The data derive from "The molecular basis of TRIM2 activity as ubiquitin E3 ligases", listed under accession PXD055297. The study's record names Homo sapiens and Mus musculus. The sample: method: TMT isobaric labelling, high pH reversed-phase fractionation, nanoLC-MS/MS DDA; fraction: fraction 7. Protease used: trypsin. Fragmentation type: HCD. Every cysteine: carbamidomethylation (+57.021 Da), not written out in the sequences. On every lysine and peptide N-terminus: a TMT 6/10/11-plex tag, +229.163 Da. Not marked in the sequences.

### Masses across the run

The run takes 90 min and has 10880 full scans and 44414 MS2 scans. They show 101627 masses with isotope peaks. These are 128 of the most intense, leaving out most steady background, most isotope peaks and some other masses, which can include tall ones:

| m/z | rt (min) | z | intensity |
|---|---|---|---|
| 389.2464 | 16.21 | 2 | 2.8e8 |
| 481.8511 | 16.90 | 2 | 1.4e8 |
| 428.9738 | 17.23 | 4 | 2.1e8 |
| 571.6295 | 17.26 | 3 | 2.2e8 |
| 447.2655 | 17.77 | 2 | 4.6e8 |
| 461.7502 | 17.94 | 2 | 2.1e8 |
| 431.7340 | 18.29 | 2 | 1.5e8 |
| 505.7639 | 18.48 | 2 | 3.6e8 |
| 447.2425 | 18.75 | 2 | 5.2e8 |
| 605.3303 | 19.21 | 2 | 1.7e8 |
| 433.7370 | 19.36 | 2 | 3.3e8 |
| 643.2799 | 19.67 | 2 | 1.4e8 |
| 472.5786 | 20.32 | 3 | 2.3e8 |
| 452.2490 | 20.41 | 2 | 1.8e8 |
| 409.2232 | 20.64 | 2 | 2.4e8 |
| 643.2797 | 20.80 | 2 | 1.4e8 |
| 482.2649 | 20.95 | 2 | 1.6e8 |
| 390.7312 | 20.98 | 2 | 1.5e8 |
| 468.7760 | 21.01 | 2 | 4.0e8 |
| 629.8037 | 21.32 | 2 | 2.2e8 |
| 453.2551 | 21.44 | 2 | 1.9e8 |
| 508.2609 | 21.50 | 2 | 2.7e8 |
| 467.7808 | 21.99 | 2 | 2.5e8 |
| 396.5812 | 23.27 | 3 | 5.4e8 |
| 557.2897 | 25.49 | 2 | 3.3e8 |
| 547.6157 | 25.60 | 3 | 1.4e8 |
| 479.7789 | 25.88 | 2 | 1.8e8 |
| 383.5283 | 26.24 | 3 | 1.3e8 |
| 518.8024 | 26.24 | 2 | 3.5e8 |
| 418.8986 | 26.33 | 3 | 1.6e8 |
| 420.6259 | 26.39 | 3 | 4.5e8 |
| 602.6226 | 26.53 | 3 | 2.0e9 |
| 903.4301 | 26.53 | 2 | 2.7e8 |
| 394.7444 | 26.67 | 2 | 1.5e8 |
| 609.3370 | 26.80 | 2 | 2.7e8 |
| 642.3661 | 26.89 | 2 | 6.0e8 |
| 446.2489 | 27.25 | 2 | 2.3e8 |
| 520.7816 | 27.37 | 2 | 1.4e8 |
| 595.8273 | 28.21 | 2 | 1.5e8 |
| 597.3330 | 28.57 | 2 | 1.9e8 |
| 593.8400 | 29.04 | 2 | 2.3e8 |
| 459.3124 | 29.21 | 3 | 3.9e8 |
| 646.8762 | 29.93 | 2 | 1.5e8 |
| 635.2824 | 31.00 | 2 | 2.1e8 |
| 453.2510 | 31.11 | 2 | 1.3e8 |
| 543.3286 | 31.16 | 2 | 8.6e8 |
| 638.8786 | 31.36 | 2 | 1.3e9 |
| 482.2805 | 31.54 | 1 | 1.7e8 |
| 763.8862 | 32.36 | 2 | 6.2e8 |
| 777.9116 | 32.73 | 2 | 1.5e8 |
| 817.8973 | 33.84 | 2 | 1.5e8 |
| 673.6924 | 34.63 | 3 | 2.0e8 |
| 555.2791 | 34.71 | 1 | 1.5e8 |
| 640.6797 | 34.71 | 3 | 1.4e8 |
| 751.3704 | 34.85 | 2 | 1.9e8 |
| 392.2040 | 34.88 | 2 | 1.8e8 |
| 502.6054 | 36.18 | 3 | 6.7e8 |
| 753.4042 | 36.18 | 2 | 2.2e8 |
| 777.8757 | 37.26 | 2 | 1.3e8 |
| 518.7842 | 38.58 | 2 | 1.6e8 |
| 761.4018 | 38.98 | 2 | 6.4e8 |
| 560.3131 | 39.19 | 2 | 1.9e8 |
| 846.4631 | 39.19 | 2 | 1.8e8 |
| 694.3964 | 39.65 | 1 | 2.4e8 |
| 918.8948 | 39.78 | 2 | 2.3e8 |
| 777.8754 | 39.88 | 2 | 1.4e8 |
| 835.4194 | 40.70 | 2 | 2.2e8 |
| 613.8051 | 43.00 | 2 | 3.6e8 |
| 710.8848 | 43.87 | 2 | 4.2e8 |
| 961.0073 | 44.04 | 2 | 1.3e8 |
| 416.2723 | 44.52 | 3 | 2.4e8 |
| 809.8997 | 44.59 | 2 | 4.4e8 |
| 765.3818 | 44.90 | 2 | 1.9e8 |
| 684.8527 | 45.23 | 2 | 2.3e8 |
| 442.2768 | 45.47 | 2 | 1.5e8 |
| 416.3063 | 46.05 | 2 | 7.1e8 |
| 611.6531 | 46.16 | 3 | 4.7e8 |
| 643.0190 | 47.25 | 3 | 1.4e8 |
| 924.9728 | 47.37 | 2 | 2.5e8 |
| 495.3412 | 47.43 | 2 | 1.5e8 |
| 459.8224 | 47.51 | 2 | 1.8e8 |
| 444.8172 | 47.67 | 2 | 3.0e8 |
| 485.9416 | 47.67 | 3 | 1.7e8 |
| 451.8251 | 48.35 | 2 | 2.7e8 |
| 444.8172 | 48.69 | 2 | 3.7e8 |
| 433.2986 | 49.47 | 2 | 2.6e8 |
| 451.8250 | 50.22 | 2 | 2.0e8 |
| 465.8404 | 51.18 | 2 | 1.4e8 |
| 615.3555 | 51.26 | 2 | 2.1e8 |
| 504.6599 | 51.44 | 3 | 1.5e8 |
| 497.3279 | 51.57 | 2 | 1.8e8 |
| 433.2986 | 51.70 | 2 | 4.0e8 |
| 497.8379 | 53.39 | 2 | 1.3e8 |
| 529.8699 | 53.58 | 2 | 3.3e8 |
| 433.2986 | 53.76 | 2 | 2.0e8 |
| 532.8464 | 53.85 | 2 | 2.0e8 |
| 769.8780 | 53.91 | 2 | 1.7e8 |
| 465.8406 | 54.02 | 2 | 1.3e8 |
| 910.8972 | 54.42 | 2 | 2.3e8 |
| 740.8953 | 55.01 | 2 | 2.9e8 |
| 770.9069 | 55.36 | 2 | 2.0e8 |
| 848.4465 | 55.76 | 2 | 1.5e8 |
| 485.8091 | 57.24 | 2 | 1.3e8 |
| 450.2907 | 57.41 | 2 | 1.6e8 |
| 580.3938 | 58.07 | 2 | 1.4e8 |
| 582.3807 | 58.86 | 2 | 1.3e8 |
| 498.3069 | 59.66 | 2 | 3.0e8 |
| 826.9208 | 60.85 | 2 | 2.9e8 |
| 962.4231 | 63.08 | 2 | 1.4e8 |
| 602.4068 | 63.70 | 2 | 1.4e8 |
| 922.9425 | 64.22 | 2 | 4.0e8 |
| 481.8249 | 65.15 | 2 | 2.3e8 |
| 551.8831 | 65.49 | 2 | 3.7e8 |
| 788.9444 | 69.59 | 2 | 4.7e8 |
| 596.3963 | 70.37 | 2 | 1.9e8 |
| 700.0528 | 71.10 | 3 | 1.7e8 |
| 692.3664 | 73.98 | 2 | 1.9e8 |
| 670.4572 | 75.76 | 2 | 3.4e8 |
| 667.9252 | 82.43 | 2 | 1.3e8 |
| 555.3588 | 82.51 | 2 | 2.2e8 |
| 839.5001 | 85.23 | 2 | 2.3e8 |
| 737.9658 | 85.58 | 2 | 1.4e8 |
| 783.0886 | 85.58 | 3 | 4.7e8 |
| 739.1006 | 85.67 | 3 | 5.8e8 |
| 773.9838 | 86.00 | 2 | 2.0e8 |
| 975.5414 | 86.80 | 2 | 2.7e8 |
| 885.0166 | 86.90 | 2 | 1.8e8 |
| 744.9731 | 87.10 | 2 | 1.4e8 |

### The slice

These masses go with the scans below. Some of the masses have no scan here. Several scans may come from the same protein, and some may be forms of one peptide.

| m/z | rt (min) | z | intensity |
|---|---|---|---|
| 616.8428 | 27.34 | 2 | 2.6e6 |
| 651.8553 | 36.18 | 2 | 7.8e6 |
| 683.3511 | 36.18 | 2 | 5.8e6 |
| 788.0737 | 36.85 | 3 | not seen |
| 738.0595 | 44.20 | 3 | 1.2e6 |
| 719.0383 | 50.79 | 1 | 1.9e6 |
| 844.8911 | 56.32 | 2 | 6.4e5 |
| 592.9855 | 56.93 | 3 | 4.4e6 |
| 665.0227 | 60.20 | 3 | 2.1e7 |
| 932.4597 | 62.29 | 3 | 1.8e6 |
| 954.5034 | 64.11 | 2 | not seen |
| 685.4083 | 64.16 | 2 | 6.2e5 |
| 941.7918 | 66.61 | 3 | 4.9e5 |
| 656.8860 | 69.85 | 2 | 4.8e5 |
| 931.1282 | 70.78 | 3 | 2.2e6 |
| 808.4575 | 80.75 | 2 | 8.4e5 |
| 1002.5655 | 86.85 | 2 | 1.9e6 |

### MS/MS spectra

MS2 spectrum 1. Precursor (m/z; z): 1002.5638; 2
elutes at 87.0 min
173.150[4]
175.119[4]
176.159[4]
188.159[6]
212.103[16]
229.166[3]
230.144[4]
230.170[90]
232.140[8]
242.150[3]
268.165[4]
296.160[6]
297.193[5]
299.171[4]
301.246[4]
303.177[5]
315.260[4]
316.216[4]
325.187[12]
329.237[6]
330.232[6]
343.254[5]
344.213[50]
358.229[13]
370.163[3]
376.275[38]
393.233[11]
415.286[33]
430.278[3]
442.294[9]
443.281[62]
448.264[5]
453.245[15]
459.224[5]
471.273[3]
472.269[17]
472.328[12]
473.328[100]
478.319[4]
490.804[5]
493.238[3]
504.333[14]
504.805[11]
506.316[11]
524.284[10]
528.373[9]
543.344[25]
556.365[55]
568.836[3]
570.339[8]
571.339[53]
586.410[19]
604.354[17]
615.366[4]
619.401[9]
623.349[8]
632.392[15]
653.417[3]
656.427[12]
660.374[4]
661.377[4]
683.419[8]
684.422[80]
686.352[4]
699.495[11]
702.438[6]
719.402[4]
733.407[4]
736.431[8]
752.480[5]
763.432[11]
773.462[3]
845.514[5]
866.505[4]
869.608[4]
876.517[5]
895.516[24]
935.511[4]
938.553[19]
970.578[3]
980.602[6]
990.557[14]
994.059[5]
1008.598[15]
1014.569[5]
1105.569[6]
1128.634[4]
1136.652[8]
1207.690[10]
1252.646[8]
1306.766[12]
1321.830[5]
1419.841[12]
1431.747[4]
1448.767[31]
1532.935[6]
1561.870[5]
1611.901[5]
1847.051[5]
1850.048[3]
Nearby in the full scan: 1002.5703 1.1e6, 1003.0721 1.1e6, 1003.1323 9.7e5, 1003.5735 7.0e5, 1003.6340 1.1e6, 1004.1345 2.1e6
Top candidate: NVLPVFDNLMQQK (good, 90%)
From: Cathepsin D (Ctsd, P18242)
Fragment assignments:
- 230.17: cleaved tag
- 316.22: a1
- 344.21: b1
- 376.28: y1
- 415.29: a2
- 443.28: b2
- 459.22: internal PVFD
- 504.33: y2
- 528.37: a3
- 556.37: b3
- 615.37: y3-NH3
- 632.39: y3
- 653.42: b4
- 686.35: internal PVFDNL
- 752.48: b5
- 763.43: y4
- 876.52: y5
- 990.56: y6
- 994.06: p-NH3 2+
- 1252.65: y8
- 1431.75: y10-NH3
- 1448.77: y10
- 1561.87: y11

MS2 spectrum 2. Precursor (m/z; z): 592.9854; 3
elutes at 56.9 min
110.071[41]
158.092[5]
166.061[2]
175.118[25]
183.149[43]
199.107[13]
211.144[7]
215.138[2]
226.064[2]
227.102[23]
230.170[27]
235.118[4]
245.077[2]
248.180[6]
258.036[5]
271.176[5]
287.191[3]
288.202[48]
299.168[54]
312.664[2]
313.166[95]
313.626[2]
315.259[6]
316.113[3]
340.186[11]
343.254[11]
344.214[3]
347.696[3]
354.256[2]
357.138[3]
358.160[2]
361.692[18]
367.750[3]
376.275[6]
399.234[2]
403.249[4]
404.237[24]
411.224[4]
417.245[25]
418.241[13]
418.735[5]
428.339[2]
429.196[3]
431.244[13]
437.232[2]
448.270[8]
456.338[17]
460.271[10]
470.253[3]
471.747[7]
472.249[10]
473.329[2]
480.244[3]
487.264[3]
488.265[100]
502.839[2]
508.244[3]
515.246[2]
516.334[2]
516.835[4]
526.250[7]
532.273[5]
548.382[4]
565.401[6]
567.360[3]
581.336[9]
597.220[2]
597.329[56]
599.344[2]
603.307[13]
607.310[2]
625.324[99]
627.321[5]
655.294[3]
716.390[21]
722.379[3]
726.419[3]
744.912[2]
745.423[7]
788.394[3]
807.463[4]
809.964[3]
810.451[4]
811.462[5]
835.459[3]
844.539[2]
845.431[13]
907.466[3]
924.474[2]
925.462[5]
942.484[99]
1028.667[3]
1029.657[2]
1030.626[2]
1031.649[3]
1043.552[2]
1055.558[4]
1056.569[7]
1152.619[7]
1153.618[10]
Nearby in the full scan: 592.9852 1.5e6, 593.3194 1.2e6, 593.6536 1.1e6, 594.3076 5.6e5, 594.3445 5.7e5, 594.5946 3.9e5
Top candidate: GGSGHPLPELADELR (firm, 99%)
From: Semaphorin-4C (Sema4c, Q64151)
Fragment assignments:
- 110.07: imm. H
- 158.09: y1-NH3
- 175.12: y1
- 183.15: internal PL-CO
- 199.11: internal PE-CO
- 211.14: internal PL
- 227.10: internal PE
- 230.17: cleaved tag
- 235.12: internal HP
- 245.08: internal DE
- 271.18: y2-NH3
- 287.19: b1
- 288.20: y2
- 313.17: b5 2+
- 316.11: internal ADE
- 340.19: internal LPE
- 344.21: b2
- 358.16: internal DEL
- 361.69: b6 2+
- 399.23: y3-H2O
- 403.25: a3
- 411.22: internal PELA
- 417.25: y3
- 429.20: internal ELAD
- 431.24: b3
- 460.27: a4
- 470.25: b4-H2O
- 471.75: y8 2+
- 488.27: b4
- 515.25: y4-NH3
- 526.25: internal PELAD
- 532.27: y4
- 597.33: a5
- 603.31: y5
- 607.31: b5-H2O
- 625.32: b5
- 655.29: internal PELADE
- 716.39: y6
- 722.38: b6
- 807.46: a7
- 835.46: b7
- 845.43: y7
- 924.47: y8-H2O
- 925.46: y8-NH3
- 942.48: y8
- 1043.55: b9-H2O
- 1152.62: y10
- 1153.62: y10 isotope

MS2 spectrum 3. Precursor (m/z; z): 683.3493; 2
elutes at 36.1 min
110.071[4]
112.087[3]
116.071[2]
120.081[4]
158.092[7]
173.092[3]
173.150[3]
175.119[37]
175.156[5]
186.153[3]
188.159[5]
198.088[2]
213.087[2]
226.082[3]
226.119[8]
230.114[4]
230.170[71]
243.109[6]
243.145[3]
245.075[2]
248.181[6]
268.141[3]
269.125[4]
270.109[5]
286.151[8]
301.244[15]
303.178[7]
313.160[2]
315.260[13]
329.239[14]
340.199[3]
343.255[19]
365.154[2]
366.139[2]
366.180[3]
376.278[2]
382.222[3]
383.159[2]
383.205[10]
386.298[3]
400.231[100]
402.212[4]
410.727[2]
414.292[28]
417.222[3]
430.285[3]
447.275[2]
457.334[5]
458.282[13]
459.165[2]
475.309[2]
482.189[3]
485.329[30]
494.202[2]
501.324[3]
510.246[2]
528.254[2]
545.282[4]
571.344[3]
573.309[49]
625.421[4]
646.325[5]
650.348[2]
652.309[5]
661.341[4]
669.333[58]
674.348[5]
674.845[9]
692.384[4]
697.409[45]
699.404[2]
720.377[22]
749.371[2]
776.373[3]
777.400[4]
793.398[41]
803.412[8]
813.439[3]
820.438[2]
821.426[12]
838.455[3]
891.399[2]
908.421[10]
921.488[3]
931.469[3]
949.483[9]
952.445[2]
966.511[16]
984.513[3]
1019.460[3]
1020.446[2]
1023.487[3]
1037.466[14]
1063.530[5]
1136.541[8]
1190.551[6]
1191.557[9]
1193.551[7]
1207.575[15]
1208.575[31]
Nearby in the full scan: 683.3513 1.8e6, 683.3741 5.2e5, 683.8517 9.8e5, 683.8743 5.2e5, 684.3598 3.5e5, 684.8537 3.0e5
Top candidate: VEDFTQNQR (firm, 99%)
From: DEAH (Asp-Glu-Ala-His) box polypeptide 37 (Dhx37, Q6NZL1)
Fragment assignments:
- 112.09: imm. R-NH3
- 120.08: imm. F
- 158.09: y1-NH3
- 175.12: y1
- 230.17: cleaved tag
- 286.15: y2-NH3
- 301.24: a1
- 303.18: y2
- 329.24: b1
- 417.22: y3
- 430.29: a2
- 458.28: b2
- 528.25: y4-NH3
- 545.28: y4
- 573.31: b3
- 646.33: y5
- 674.35: p-H2O 2+
- 674.85: p-NH3 2+
- 692.38: a4
- 720.38: b4
- 776.37: y6-NH3
- 793.40: y6
- 803.41: b5-H2O
- 821.43: b5
- 891.40: y7-NH3
- 908.42: y7
- 921.49: a6
- 931.47: b6-H2O
- 949.48: b6
- 1019.46: y8-H2O
- 1020.45: y8-NH3
- 1037.47: y8
- 1063.53: b7
Likely co-fragmented peptide: LAAPDPGDPQR (2+), giving y3 400.23, b2 414.29, b3 485.33, y6 669.33, b5 697.41, y9 952.45, b8 966.51, y10 1023.49

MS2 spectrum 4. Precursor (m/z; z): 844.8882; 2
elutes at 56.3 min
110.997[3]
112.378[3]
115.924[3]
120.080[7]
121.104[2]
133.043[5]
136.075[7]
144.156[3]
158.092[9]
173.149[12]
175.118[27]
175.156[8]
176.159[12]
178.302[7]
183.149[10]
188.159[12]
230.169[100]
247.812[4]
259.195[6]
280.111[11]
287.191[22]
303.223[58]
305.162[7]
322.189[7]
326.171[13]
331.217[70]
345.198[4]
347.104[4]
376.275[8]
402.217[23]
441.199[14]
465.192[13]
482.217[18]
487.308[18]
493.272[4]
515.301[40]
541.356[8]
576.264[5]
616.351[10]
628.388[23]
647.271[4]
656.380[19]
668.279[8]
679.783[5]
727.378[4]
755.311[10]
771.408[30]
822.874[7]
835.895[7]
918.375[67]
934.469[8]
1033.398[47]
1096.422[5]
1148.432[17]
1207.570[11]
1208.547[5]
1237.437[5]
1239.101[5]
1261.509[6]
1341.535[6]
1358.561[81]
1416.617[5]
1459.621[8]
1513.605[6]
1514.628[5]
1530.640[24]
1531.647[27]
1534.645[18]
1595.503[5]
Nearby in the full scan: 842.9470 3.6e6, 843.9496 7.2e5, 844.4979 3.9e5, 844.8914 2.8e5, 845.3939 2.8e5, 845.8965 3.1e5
Top candidate: TPLDDYSGECFR (firm, 99%)
From: DEAH (Asp-Glu-Ala-His) box polypeptide 37 (Dhx37, Q6NZL1)
Fragment assignments:
- 120.08: imm. F
- 133.04: imm. C(cam)
- 136.08: imm. Y
- 158.09: y1-NH3
- 175.12: y1
- 230.17: cleaved tag
- 303.22: a1
- 305.16: y2-NH3
- 322.19: y2
- 326.17: internal PLD
- 331.22: b1
- 347.10: internal GEC
- 441.20: internal PLDD
- 465.19: y3-NH3
- 482.22: y3
- 541.36: b3
- 628.39: a4
- 656.38: b4
- 668.28: y5
- 679.78: y11 2+
- 755.31: y6
- 771.41: b5
- 835.90: p-H2O 2+
- 918.38: y7
- 934.47: b6
- 1033.40: y8
- 1148.43: y9
- 1207.57: b9
- 1261.51: y10
- 1341.54: y11-NH3
- 1358.56: y11

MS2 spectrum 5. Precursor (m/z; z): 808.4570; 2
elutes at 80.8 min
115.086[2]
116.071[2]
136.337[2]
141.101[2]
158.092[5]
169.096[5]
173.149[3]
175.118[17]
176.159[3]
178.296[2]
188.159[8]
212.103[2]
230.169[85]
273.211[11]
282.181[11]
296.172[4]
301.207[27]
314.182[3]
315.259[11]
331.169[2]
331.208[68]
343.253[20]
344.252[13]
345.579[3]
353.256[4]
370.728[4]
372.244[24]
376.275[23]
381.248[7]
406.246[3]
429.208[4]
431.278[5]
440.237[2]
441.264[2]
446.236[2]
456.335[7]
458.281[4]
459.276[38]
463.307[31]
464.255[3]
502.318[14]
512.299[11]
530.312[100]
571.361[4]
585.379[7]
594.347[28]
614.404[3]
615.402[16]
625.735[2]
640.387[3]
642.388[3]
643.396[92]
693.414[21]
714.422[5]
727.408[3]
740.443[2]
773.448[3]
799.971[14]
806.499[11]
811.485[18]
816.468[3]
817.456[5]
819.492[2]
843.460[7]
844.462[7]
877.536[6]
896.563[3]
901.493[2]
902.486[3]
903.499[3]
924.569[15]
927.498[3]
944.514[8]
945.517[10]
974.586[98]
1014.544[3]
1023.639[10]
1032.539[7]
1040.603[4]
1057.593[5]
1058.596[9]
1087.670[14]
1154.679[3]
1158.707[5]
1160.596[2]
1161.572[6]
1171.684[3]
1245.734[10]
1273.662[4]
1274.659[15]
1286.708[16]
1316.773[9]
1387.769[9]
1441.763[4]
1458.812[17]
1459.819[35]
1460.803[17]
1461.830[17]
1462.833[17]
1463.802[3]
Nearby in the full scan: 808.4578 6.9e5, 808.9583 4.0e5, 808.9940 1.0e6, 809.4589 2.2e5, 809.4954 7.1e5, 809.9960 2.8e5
Top candidate: LLEEETLIDGVR (good, 90%)
From: Cholesterol 24-hydroxylase (Cyp46a1, Q9WVK8)
Fragment assignments:
- 158.09: y1-NH3
- 175.12: y1
- 230.17: cleaved tag
- 314.18: y3-NH3
- 315.26: a1
- 331.21: y3
- 343.25: b1
- 429.21: y4-NH3
- 446.24: y4
- 456.34: b2
- 585.38: b3
- 714.42: b4
- 773.45: y7
- 843.46: b5
- 844.46: b5 isotope
- 902.49: y8
- 944.51: b6
- 1057.59: b7
- 1273.66: y11

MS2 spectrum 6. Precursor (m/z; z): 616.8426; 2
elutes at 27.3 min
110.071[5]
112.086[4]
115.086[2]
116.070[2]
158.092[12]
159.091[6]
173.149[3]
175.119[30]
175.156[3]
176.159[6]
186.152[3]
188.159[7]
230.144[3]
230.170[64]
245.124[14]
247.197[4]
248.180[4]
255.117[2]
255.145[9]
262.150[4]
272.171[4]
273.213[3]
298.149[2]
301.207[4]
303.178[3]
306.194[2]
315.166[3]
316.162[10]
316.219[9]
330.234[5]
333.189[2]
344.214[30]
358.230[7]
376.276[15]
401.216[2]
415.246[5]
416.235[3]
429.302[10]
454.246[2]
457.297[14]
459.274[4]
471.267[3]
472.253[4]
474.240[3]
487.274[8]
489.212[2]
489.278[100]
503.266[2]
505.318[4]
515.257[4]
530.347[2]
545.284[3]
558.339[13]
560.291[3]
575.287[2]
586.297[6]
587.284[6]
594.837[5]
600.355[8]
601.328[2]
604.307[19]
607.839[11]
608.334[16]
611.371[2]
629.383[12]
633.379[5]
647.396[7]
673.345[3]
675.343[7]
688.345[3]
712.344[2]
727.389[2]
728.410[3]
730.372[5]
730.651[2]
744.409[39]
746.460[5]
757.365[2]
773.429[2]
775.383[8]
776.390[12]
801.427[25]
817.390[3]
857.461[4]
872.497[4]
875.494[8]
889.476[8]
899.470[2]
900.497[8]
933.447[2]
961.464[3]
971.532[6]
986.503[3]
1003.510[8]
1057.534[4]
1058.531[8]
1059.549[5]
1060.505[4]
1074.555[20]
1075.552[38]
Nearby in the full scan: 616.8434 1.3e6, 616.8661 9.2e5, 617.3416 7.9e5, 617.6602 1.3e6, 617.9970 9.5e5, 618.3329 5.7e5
Top candidate: NLTAN(+0.98)GVASR (firm, 99%)
From: Exportin-4 (Xpo4, Q9ESJ0)
Fragment assignments:
- 112.09: imm. R-NH3
- 158.09: y1-NH3
- 175.12: y1
- 230.17: cleaved tag
- 245.12: y2-NH3
- 262.15: y2
- 315.17: internal GVAS
- 316.16: y3-NH3
- 316.22: a1
- 333.19: y3
- 344.21: b1
- 429.30: a2
- 457.30: b2
- 471.27: y5-H2O
- 472.25: y5-NH3
- 489.28: y5
- 530.35: a3
- 558.34: b3
- 586.30: y6-H2O
- 587.28: y6-NH3
- 604.31: y6
- 607.84: p-H2O 2+
- 608.33: p-NH3 2+
- 611.37: b4-H2O
- 629.38: b4
- 675.34: y7
- 727.39: b5-NH3
- 744.41: b5
- 776.39: y8
- 801.43: b6
- 889.48: y9
- 900.50: b7
- 971.53: b8

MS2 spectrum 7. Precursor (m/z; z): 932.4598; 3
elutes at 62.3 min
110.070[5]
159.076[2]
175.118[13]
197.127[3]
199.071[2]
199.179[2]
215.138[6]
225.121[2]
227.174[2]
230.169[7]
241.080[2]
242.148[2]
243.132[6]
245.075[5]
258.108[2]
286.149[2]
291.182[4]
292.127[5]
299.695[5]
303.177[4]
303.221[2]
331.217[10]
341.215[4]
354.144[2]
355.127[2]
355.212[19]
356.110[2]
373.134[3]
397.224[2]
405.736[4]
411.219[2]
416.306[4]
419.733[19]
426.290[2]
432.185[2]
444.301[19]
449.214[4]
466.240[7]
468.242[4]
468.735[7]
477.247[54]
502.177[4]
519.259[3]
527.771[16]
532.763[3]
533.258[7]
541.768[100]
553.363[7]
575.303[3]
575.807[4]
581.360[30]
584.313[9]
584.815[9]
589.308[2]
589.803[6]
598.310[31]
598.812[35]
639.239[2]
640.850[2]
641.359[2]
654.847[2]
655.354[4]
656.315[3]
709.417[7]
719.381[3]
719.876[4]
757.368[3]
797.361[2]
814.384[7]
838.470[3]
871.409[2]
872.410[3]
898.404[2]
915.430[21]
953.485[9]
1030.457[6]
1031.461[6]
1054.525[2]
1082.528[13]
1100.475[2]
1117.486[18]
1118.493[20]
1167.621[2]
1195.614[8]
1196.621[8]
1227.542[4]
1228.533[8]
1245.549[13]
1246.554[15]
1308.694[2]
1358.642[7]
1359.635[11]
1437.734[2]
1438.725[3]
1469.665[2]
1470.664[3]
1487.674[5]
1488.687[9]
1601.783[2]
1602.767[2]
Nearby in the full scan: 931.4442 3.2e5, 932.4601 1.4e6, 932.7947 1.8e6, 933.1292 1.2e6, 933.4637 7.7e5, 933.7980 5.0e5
Top candidate: TIHQEDELIEIQSDTGTW(+3.99)YQR (good, 90%)
From: Synaptic vesicle glycoprotein 2A (Sv2a, Q9JIS5)
Fragment assignments:
- 110.07: imm. H
- 159.08: internal TG
- 175.12: y1
- 199.18: internal LI-CO
- 215.14: internal EL-CO
- 225.12: internal EL-H2O
- 227.17: internal LI
- 230.17: cleaved tag
- 242.15: internal IQ
- 243.13: internal EL
- 245.08: internal ED
- 258.11: internal QE
- 286.15: y2-NH3
- 291.18: b3 2+
- 292.13: internal TW(+3.99)
- 303.18: y2
- 303.22: a1
- 331.22: b1
- 354.14: internal W(+3.99)Y
- 355.13: internal QED-H2O
- 355.21: b4 2+
- 373.13: internal QED
- 411.22: b5-NH3 2+
- 416.31: a2
- 419.73: b5 2+
- 426.29: b2-H2O
- 444.30: b2
- 449.21: y3-NH3
- 466.24: y3
- 468.24: b6-H2O 2+
- 468.74: b6-NH3 2+
- 477.25: b6 2+
- 502.18: internal QEDE
- 532.76: b7-H2O 2+
- 533.26: b7-NH3 2+
- 541.77: b7 2+
- 553.36: a3
- 581.36: b3
- 589.31: b8-H2O 2+
- 598.31: b8 2+
- 598.81: b8 2+ isotope
- 654.85: b9 2+
- 656.32: y4
- 709.42: b4
- 757.37: y5
- 797.36: y6-NH3
- 814.38: y6
- 898.40: y7-NH3
- 915.43: y7
- 953.49: b6
- 1030.46: y8
- 1031.46: y8 isotope
- 1082.53: b7
- 1117.49: y9
- 1118.49: y9 isotope
- 1167.62: a8
- 1195.61: b8
- 1196.62: b8 isotope
- 1227.54: y10-H2O
- 1245.55: y10
- 1246.55: y10 isotope
- 1308.69: b9
- 1358.64: y11
- 1359.64: y11 isotope
- 1437.73: b10
- 1469.67: y12-H2O
- 1470.66: y12-H2O isotope
- 1487.67: y12

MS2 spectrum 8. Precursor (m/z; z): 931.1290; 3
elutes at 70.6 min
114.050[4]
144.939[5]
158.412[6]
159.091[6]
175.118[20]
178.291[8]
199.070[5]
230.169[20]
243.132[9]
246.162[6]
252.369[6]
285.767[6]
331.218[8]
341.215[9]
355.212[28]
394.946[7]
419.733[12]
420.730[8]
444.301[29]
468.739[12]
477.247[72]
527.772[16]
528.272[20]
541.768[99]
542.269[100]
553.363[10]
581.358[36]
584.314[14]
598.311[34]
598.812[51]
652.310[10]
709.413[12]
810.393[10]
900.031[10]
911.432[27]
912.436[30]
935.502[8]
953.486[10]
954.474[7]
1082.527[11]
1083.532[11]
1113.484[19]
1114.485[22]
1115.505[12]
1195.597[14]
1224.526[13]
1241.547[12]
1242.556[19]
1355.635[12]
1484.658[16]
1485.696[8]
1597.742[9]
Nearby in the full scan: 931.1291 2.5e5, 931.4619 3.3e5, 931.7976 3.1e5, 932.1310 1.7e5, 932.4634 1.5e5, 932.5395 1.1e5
Against scan 7, this peptide measures about 3.99 Da lighter. Shared peaks include scan 7's b5 2+, b6, b6 2+, b7, b7 2+, b8, b8 2+ and y1. Moved by the same mass: that scan's y4 to 652.31, y6 to 810.39, y7 to 911.43, y9 to 1113.48, y10 to 1241.55.
Top candidate: TIHQEDELIEIQSDTGTWYQR (firm, 99%)
From: Synaptic vesicle glycoprotein 2A (Sv2a, Q9JIS5)
Fragment assignments:
- 159.09: imm. W
- 175.12: y1
- 230.17: cleaved tag
- 243.13: internal EL
- 331.22: b1
- 355.21: b4 2+
- 419.73: b5 2+
- 444.30: b2
- 468.74: b6-NH3 2+
- 477.25: b6 2+
- 541.77: b7 2+
- 542.27: b7 2+ isotope
- 553.36: a3
- 581.36: b3
- 598.31: b8 2+
- 652.31: y4
- 709.41: b4
- 810.39: y6
- 911.43: y7
- 912.44: y7 isotope
- 953.49: b6
- 1082.53: b7
- 1083.53: b7 isotope
- 1113.48: y9
- 1114.49: y9 isotope
- 1195.60: b8
- 1224.53: y10-NH3
- 1241.55: y10

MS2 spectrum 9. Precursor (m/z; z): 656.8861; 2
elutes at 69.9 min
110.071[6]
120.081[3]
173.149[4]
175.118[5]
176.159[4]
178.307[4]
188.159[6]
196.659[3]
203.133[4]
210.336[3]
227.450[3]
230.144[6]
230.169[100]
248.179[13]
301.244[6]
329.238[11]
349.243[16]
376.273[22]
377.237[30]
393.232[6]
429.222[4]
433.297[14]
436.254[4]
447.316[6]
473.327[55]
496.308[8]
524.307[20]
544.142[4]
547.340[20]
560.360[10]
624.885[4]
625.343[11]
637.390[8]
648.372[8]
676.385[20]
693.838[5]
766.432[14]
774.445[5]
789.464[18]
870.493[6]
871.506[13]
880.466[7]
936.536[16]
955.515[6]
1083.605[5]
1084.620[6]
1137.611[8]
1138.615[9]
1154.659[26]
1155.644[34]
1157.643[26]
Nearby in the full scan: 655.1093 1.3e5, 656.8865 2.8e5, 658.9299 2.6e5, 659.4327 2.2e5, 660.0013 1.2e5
Top candidate: FFLENGK (firm, 99%)
From: Synaptic vesicle glycoprotein 2A (Sv2a, Q9JIS5)
Fragment assignments:
- 120.08: imm. F
- 230.17: cleaved tag
- 349.24: a1
- 376.27: y1
- 377.24: b1
- 433.30: y2
- 496.31: a2
- 524.31: b2
- 547.34: y3
- 637.39: b3
- 648.37: p-NH3 2+
- 676.39: y4
- 766.43: b4
- 789.46: y5
- 880.47: b5
- 936.54: y6

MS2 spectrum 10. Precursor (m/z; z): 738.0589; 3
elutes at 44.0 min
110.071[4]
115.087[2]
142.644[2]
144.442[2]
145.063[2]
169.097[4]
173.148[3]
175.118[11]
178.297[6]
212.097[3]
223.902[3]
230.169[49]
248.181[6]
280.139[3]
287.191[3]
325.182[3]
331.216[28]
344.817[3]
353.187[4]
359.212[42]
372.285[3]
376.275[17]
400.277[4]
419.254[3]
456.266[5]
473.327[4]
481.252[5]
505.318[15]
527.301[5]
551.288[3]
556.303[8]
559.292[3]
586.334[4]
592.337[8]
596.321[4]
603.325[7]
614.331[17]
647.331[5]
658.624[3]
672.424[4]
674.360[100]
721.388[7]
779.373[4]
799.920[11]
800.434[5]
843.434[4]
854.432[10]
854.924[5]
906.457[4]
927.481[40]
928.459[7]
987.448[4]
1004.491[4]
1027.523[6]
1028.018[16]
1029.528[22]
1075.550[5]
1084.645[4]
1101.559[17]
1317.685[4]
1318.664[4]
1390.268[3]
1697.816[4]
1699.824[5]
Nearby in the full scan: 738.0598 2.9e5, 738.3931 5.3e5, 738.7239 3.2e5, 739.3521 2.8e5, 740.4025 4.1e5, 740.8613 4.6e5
Top candidate: EPASPPFRPGPETDEK (firm, 99%)
From: Semaphorin-4C (Sema4c, Q64151)
Fragment assignments:
- 169.10: internal PA
- 230.17: cleaved tag
- 331.22: a1
- 359.21: b1
- 376.28: y1
- 456.27: b2
- 505.32: y2
- 527.30: b3
- 551.29: y8 2+
- 556.30: b8 2+
- 586.33: a4
- 596.32: b4-H2O
- 603.33: y3-NH3
- 614.33: b4
- 721.39: y4
- 799.92: y12 2+
- 843.43: y13 2+
- 854.43: b14 2+
- 927.48: y15 2+
- 1101.56: y8

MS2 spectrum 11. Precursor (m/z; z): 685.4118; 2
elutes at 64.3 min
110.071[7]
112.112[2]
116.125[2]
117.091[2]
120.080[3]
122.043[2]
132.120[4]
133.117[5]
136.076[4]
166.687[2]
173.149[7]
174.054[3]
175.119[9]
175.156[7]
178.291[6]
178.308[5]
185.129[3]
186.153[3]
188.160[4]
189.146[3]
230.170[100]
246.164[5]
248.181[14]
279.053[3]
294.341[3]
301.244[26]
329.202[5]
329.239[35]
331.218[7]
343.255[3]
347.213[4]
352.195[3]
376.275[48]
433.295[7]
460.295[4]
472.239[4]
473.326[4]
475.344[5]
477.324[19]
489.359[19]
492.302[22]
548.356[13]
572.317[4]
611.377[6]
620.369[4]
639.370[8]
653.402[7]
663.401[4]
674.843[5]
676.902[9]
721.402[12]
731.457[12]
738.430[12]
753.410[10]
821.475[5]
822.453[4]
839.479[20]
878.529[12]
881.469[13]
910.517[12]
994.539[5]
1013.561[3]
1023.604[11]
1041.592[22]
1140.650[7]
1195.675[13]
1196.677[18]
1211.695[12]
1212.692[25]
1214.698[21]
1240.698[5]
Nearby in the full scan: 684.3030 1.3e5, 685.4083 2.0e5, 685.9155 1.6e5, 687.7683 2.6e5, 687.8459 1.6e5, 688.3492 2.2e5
Top candidate: VYFNQLK (firm, 98%)
From: Semaphorin-4C (Sema4c, Q64151)
Fragment assignments:
- 120.08: imm. F
- 136.08: imm. Y
- 230.17: cleaved tag
- 301.24: a1
- 329.24: b1
- 376.28: y1
- 489.36: y2
- 492.30: b2
- 611.38: a3
- 639.37: b3
- 676.90: p-NH3 2+
- 731.46: y4
- 753.41: b4
- 878.53: y5
- 881.47: b5
- 1041.59: y6

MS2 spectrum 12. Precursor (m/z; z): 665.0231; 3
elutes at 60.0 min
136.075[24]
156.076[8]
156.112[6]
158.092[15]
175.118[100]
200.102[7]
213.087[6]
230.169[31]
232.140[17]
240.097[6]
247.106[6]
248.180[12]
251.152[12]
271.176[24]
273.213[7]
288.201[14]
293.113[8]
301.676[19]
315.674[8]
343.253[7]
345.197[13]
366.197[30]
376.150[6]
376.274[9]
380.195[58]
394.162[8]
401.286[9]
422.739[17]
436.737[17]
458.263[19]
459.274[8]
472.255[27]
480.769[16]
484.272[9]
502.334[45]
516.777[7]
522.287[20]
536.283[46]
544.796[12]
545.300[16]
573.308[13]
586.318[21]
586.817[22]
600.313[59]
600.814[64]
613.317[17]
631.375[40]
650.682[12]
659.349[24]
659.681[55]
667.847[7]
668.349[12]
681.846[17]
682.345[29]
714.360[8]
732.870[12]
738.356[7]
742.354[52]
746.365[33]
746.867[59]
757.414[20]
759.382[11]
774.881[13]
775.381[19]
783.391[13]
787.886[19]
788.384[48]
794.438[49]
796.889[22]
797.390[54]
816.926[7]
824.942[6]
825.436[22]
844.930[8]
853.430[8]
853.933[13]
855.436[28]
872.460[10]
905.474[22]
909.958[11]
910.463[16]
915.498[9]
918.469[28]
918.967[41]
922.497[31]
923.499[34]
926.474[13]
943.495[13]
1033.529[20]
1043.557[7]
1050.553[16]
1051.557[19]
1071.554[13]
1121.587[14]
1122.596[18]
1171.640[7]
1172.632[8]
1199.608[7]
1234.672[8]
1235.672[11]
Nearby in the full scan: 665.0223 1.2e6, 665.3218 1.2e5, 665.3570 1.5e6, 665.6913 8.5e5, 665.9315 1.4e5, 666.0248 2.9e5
Top candidate: DREELAQQYETILR (firm, 99%)
From: Synaptic vesicle glycoprotein 2A (Sv2a, Q9JIS5)
Fragment assignments:
- 136.08: imm. Y
- 158.09: y1-NH3
- 175.12: y1
- 200.10: internal AQ
- 230.17: cleaved tag
- 251.15: b2 2+
- 271.18: y2-NH3
- 288.20: y2
- 293.11: internal YE
- 315.67: b3 2+
- 345.20: b1
- 376.15: internal YET-H2O
- 380.20: b4 2+
- 394.16: internal YET
- 401.29: y3
- 436.74: b5 2+
- 472.26: b6 2+
- 484.27: b2-NH3
- 502.33: y4
- 516.78: y8-H2O 2+
- 536.28: b7 2+
- 600.31: b8 2+
- 600.81: b8 2+ isotope
- 613.32: b3-NH3
- 631.38: y5
- 659.35: p-NH3 3+
- 659.68: p-NH3 3+ isotope
- 681.85: b9 2+
- 742.35: b4-NH3
- 746.37: b10 2+
- 746.87: b10 2+ isotope
- 759.38: b4
- 787.89: b11-H2O 2+
- 794.44: y6
- 796.89: b11 2+
- 824.94: y13 2+
- 853.43: b12 2+
- 853.93: b12 2+ isotope
- 855.44: b5-NH3
- 872.46: b5
- 905.47: y7-NH3
- 922.50: y7
- 923.50: y7 isotope
- 926.47: b6-NH3
- 943.50: b6
- 1033.53: y8-NH3
- 1050.55: y8
- 1051.56: y8 isotope
- 1071.55: b7
- 1121.59: y9
- 1122.60: y9 isotope
- 1199.61: b8
- 1234.67: y10
- 1235.67: y10 isotope

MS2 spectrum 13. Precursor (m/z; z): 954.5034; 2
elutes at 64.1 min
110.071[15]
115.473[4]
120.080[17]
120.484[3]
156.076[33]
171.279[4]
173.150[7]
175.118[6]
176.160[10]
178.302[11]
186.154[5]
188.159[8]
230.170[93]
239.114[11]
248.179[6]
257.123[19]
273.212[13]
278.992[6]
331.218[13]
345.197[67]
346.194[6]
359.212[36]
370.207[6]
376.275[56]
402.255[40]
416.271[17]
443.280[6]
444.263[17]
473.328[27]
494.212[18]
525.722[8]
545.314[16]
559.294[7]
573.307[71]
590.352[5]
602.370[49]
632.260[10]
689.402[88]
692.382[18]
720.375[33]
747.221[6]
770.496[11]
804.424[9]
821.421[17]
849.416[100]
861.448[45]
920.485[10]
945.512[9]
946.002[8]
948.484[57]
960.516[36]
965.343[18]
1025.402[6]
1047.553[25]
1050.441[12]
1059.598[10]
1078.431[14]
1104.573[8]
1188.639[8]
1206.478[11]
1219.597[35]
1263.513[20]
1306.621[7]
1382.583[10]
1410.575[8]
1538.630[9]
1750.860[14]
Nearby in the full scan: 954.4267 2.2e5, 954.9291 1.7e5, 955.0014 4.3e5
Top candidate: DVEFEVVGDSPEK (firm, 99%)
From: SUMO-activating enzyme subunit 2 (Uba2, Q9Z1F9)
Fragment assignments:
- 120.08: imm. F
- 230.17: cleaved tag
- 345.20: b1
- 376.28: y1
- 416.27: a2
- 444.26: b2
- 545.31: a3
- 573.31: b3
- 602.37: y3
- 689.40: y4
- 692.38: a4
- 720.38: b4
- 804.42: y5
- 821.42: a5
- 849.42: b5
- 861.45: y6
- 920.49: a6
- 948.48: b6
- 960.52: y7
- 1047.55: b7
- 1104.57: b8
- 1219.60: b9
- 1306.62: b10

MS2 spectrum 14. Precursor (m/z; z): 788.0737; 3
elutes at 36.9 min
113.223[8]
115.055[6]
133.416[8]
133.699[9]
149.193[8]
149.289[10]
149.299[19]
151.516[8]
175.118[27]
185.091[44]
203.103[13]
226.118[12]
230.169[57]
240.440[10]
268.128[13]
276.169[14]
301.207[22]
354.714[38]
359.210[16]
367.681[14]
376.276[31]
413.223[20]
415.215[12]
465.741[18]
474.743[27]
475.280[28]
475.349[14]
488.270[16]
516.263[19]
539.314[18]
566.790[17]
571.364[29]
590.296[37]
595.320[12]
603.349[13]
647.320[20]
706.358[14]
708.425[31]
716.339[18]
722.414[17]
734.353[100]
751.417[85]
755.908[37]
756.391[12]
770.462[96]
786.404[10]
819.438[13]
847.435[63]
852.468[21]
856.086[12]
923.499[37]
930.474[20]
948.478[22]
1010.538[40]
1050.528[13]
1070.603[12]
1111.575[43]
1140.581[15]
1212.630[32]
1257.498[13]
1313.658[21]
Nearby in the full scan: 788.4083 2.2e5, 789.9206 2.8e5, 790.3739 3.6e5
Top candidate: SGTDGSLTTTTTSATPQLHTR (firm, 99%)
From: Tau-tubulin kinase 2 (Ttbk2, Q3UVR3)
Fragment assignments:
- 175.12: y1
- 185.09: internal TT-H2O
- 203.10: internal TT
- 226.12: internal PQ
- 230.17: cleaved tag
- 276.17: y2
- 413.22: y3
- 590.30: b4
- 647.32: b5
- 706.36: a6
- 716.34: b6-H2O
- 734.35: b6
- 751.42: y6
- 819.44: a7
- 847.44: b7
- 852.47: y7
- 923.50: y8
- 930.47: b8-H2O
- 948.48: b8
- 1010.54: y9
- 1111.58: y10
- 1212.63: y11
- 1313.66: y12

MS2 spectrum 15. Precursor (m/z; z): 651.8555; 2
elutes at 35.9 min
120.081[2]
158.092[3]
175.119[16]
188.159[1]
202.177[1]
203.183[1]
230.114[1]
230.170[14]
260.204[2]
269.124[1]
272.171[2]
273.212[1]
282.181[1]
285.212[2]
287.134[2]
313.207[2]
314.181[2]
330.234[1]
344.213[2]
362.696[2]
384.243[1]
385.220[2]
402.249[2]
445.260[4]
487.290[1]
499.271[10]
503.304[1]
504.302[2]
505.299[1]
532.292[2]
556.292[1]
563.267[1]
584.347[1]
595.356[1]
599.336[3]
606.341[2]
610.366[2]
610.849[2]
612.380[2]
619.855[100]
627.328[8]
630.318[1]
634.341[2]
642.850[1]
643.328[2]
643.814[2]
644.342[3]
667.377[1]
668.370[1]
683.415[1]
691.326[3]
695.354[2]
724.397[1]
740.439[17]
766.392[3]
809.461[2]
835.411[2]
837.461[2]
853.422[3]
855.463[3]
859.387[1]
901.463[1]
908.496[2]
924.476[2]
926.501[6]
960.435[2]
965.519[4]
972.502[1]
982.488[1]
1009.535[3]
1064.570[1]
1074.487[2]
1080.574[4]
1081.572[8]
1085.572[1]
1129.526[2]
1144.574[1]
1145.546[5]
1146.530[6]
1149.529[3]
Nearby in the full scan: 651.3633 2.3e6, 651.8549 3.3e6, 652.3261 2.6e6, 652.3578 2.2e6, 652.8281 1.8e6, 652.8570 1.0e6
Top candidate: M(+15.99)ADGAPLAGVR (firm, 99%)
From: Synaptic vesicle glycoprotein 2A (Sv2a, Q9JIS5)
Fragment assignments:
- 158.09: y1-NH3
- 175.12: y1
- 230.17: cleaved tag
- 282.18: internal APL
- 314.18: y3-NH3
- 384.24: b2-CH4SO
- 385.22: y4-NH3
- 402.25: y4
- 499.27: b3-CH4SO
- 556.29: b4-CH4SO
- 563.27: b3
- 595.36: y6-NH3
- 612.38: y6
- 619.86: p-CH4SO 2+
- 627.33: b5-CH4SO
- 642.85: p-H2O 2+
- 683.42: y7
- 691.33: b5
- 740.44: y8
- 837.46: y9-H2O
- 855.46: y9
- 901.46: b7
- 908.50: y10-H2O
- 926.50: y10
- 965.52: b9-CH4SO
- 972.50: b8

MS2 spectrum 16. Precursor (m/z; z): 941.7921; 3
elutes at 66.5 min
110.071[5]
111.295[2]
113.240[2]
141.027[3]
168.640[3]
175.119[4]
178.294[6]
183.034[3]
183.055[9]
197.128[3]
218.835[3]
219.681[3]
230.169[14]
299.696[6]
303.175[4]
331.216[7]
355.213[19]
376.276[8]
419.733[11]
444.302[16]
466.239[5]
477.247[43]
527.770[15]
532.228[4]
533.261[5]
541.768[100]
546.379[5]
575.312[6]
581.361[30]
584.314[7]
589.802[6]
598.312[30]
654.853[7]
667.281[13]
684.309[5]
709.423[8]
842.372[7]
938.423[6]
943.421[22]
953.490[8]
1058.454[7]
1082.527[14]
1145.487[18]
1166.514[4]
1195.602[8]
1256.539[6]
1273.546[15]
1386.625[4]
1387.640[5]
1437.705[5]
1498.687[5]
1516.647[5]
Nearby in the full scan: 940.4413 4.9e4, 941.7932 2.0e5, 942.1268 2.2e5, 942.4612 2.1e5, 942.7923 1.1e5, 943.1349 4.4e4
Compared with scan 8, this peptide measures about 31.99 Da heavier. The peaks in common include that scan's b5 2+, b6, b6 2+, b7, b7 2+, b8, b8 2+ and y1. Shifted by that mass: scan 8's y4 to 684.31, y6 to 842.37, y7 to 943.42, y9 to 1145.49, y10 to 1273.55.
Top candidate: TIHQEDELIEIQSDTGTW(+31.99)YQR (good, 90%)
From: Synaptic vesicle glycoprotein 2A (Sv2a, Q9JIS5)
Fragment assignments:
- 110.07: imm. H
- 175.12: y1
- 230.17: cleaved tag
- 303.18: y2
- 331.22: b1
- 355.21: b4 2+
- 419.73: b5 2+
- 444.30: b2
- 466.24: y3
- 477.25: b6 2+
- 533.26: b7-NH3 2+
- 541.77: b7 2+
- 581.36: b3
- 589.80: b8-NH3 2+
- 598.31: b8 2+
- 654.85: b9 2+
- 667.28: y4-NH3
- 684.31: y4
- 709.42: b4
- 842.37: y6
- 943.42: y7
- 953.49: b6
- 1058.45: y8
- 1082.53: b7
- 1145.49: y9
- 1195.60: b8
- 1273.55: y10
- 1386.63: y11
- 1387.64: y11 isotope

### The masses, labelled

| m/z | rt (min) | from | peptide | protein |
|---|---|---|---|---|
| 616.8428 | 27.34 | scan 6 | NLTAN(+0.98)GVASR | Xpo4 |
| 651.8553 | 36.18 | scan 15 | M(+15.99)ADGAPLAGVR | Sv2a |
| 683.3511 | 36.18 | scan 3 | VEDFTQNQR | Dhx37 |
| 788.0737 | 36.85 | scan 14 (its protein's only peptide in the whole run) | SGTDGSLTTTTTSATPQLHTR | Ttbk2 (rests on one peptide) |
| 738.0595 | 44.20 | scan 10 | EPASPPFRPGPETDEK | Sema4c |
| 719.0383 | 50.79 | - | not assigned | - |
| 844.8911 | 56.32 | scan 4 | TPLDDYSGECFR | Dhx37 |
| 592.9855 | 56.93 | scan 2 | GGSGHPLPELADELR | Sema4c |
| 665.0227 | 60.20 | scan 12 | DREELAQQYETILR | Sv2a |
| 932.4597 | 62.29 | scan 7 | TIHQEDELIEIQSDTGTW(+3.99)YQR | Sv2a |
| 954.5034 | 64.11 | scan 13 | DVEFEVVGDSPEK | Uba2 |
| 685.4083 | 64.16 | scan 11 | VYFNQLK | Sema4c |
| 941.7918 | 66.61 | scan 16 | TIHQEDELIEIQSDTGTW(+31.99)YQR | Sv2a |
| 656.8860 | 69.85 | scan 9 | FFLENGK | Sv2a |
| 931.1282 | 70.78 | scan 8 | TIHQEDELIEIQSDTGTWYQR | Sv2a |
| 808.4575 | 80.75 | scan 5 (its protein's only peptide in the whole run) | LLEEETLIDGVR | Cyp46a1 (rests on one peptide) |
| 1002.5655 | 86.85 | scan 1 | NVLPVFDNLMQQK | Ctsd |

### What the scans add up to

- Scans 2, 10 and 11: 3 peptides of Semaphorin-4C (Sema4c, Q64151). These scans cover residues 292-298, 715-730 and 801-815 of its 834 residues.
- Scans 3 and 4: 2 peptides of DEAH (Asp-Glu-Ala-His) box polypeptide 37 (Dhx37, Q6NZL1). These scans cover residues 409-417 and 443-454 of its 1150 residues.
- Scans 7, 8, 9, 12, 15 and 16: 4 peptides of Synaptic vesicle glycoprotein 2A (Sv2a, Q9JIS5). These scans cover residues 113-123, 144-157, 360-366 and 399-419 of its 742 residues.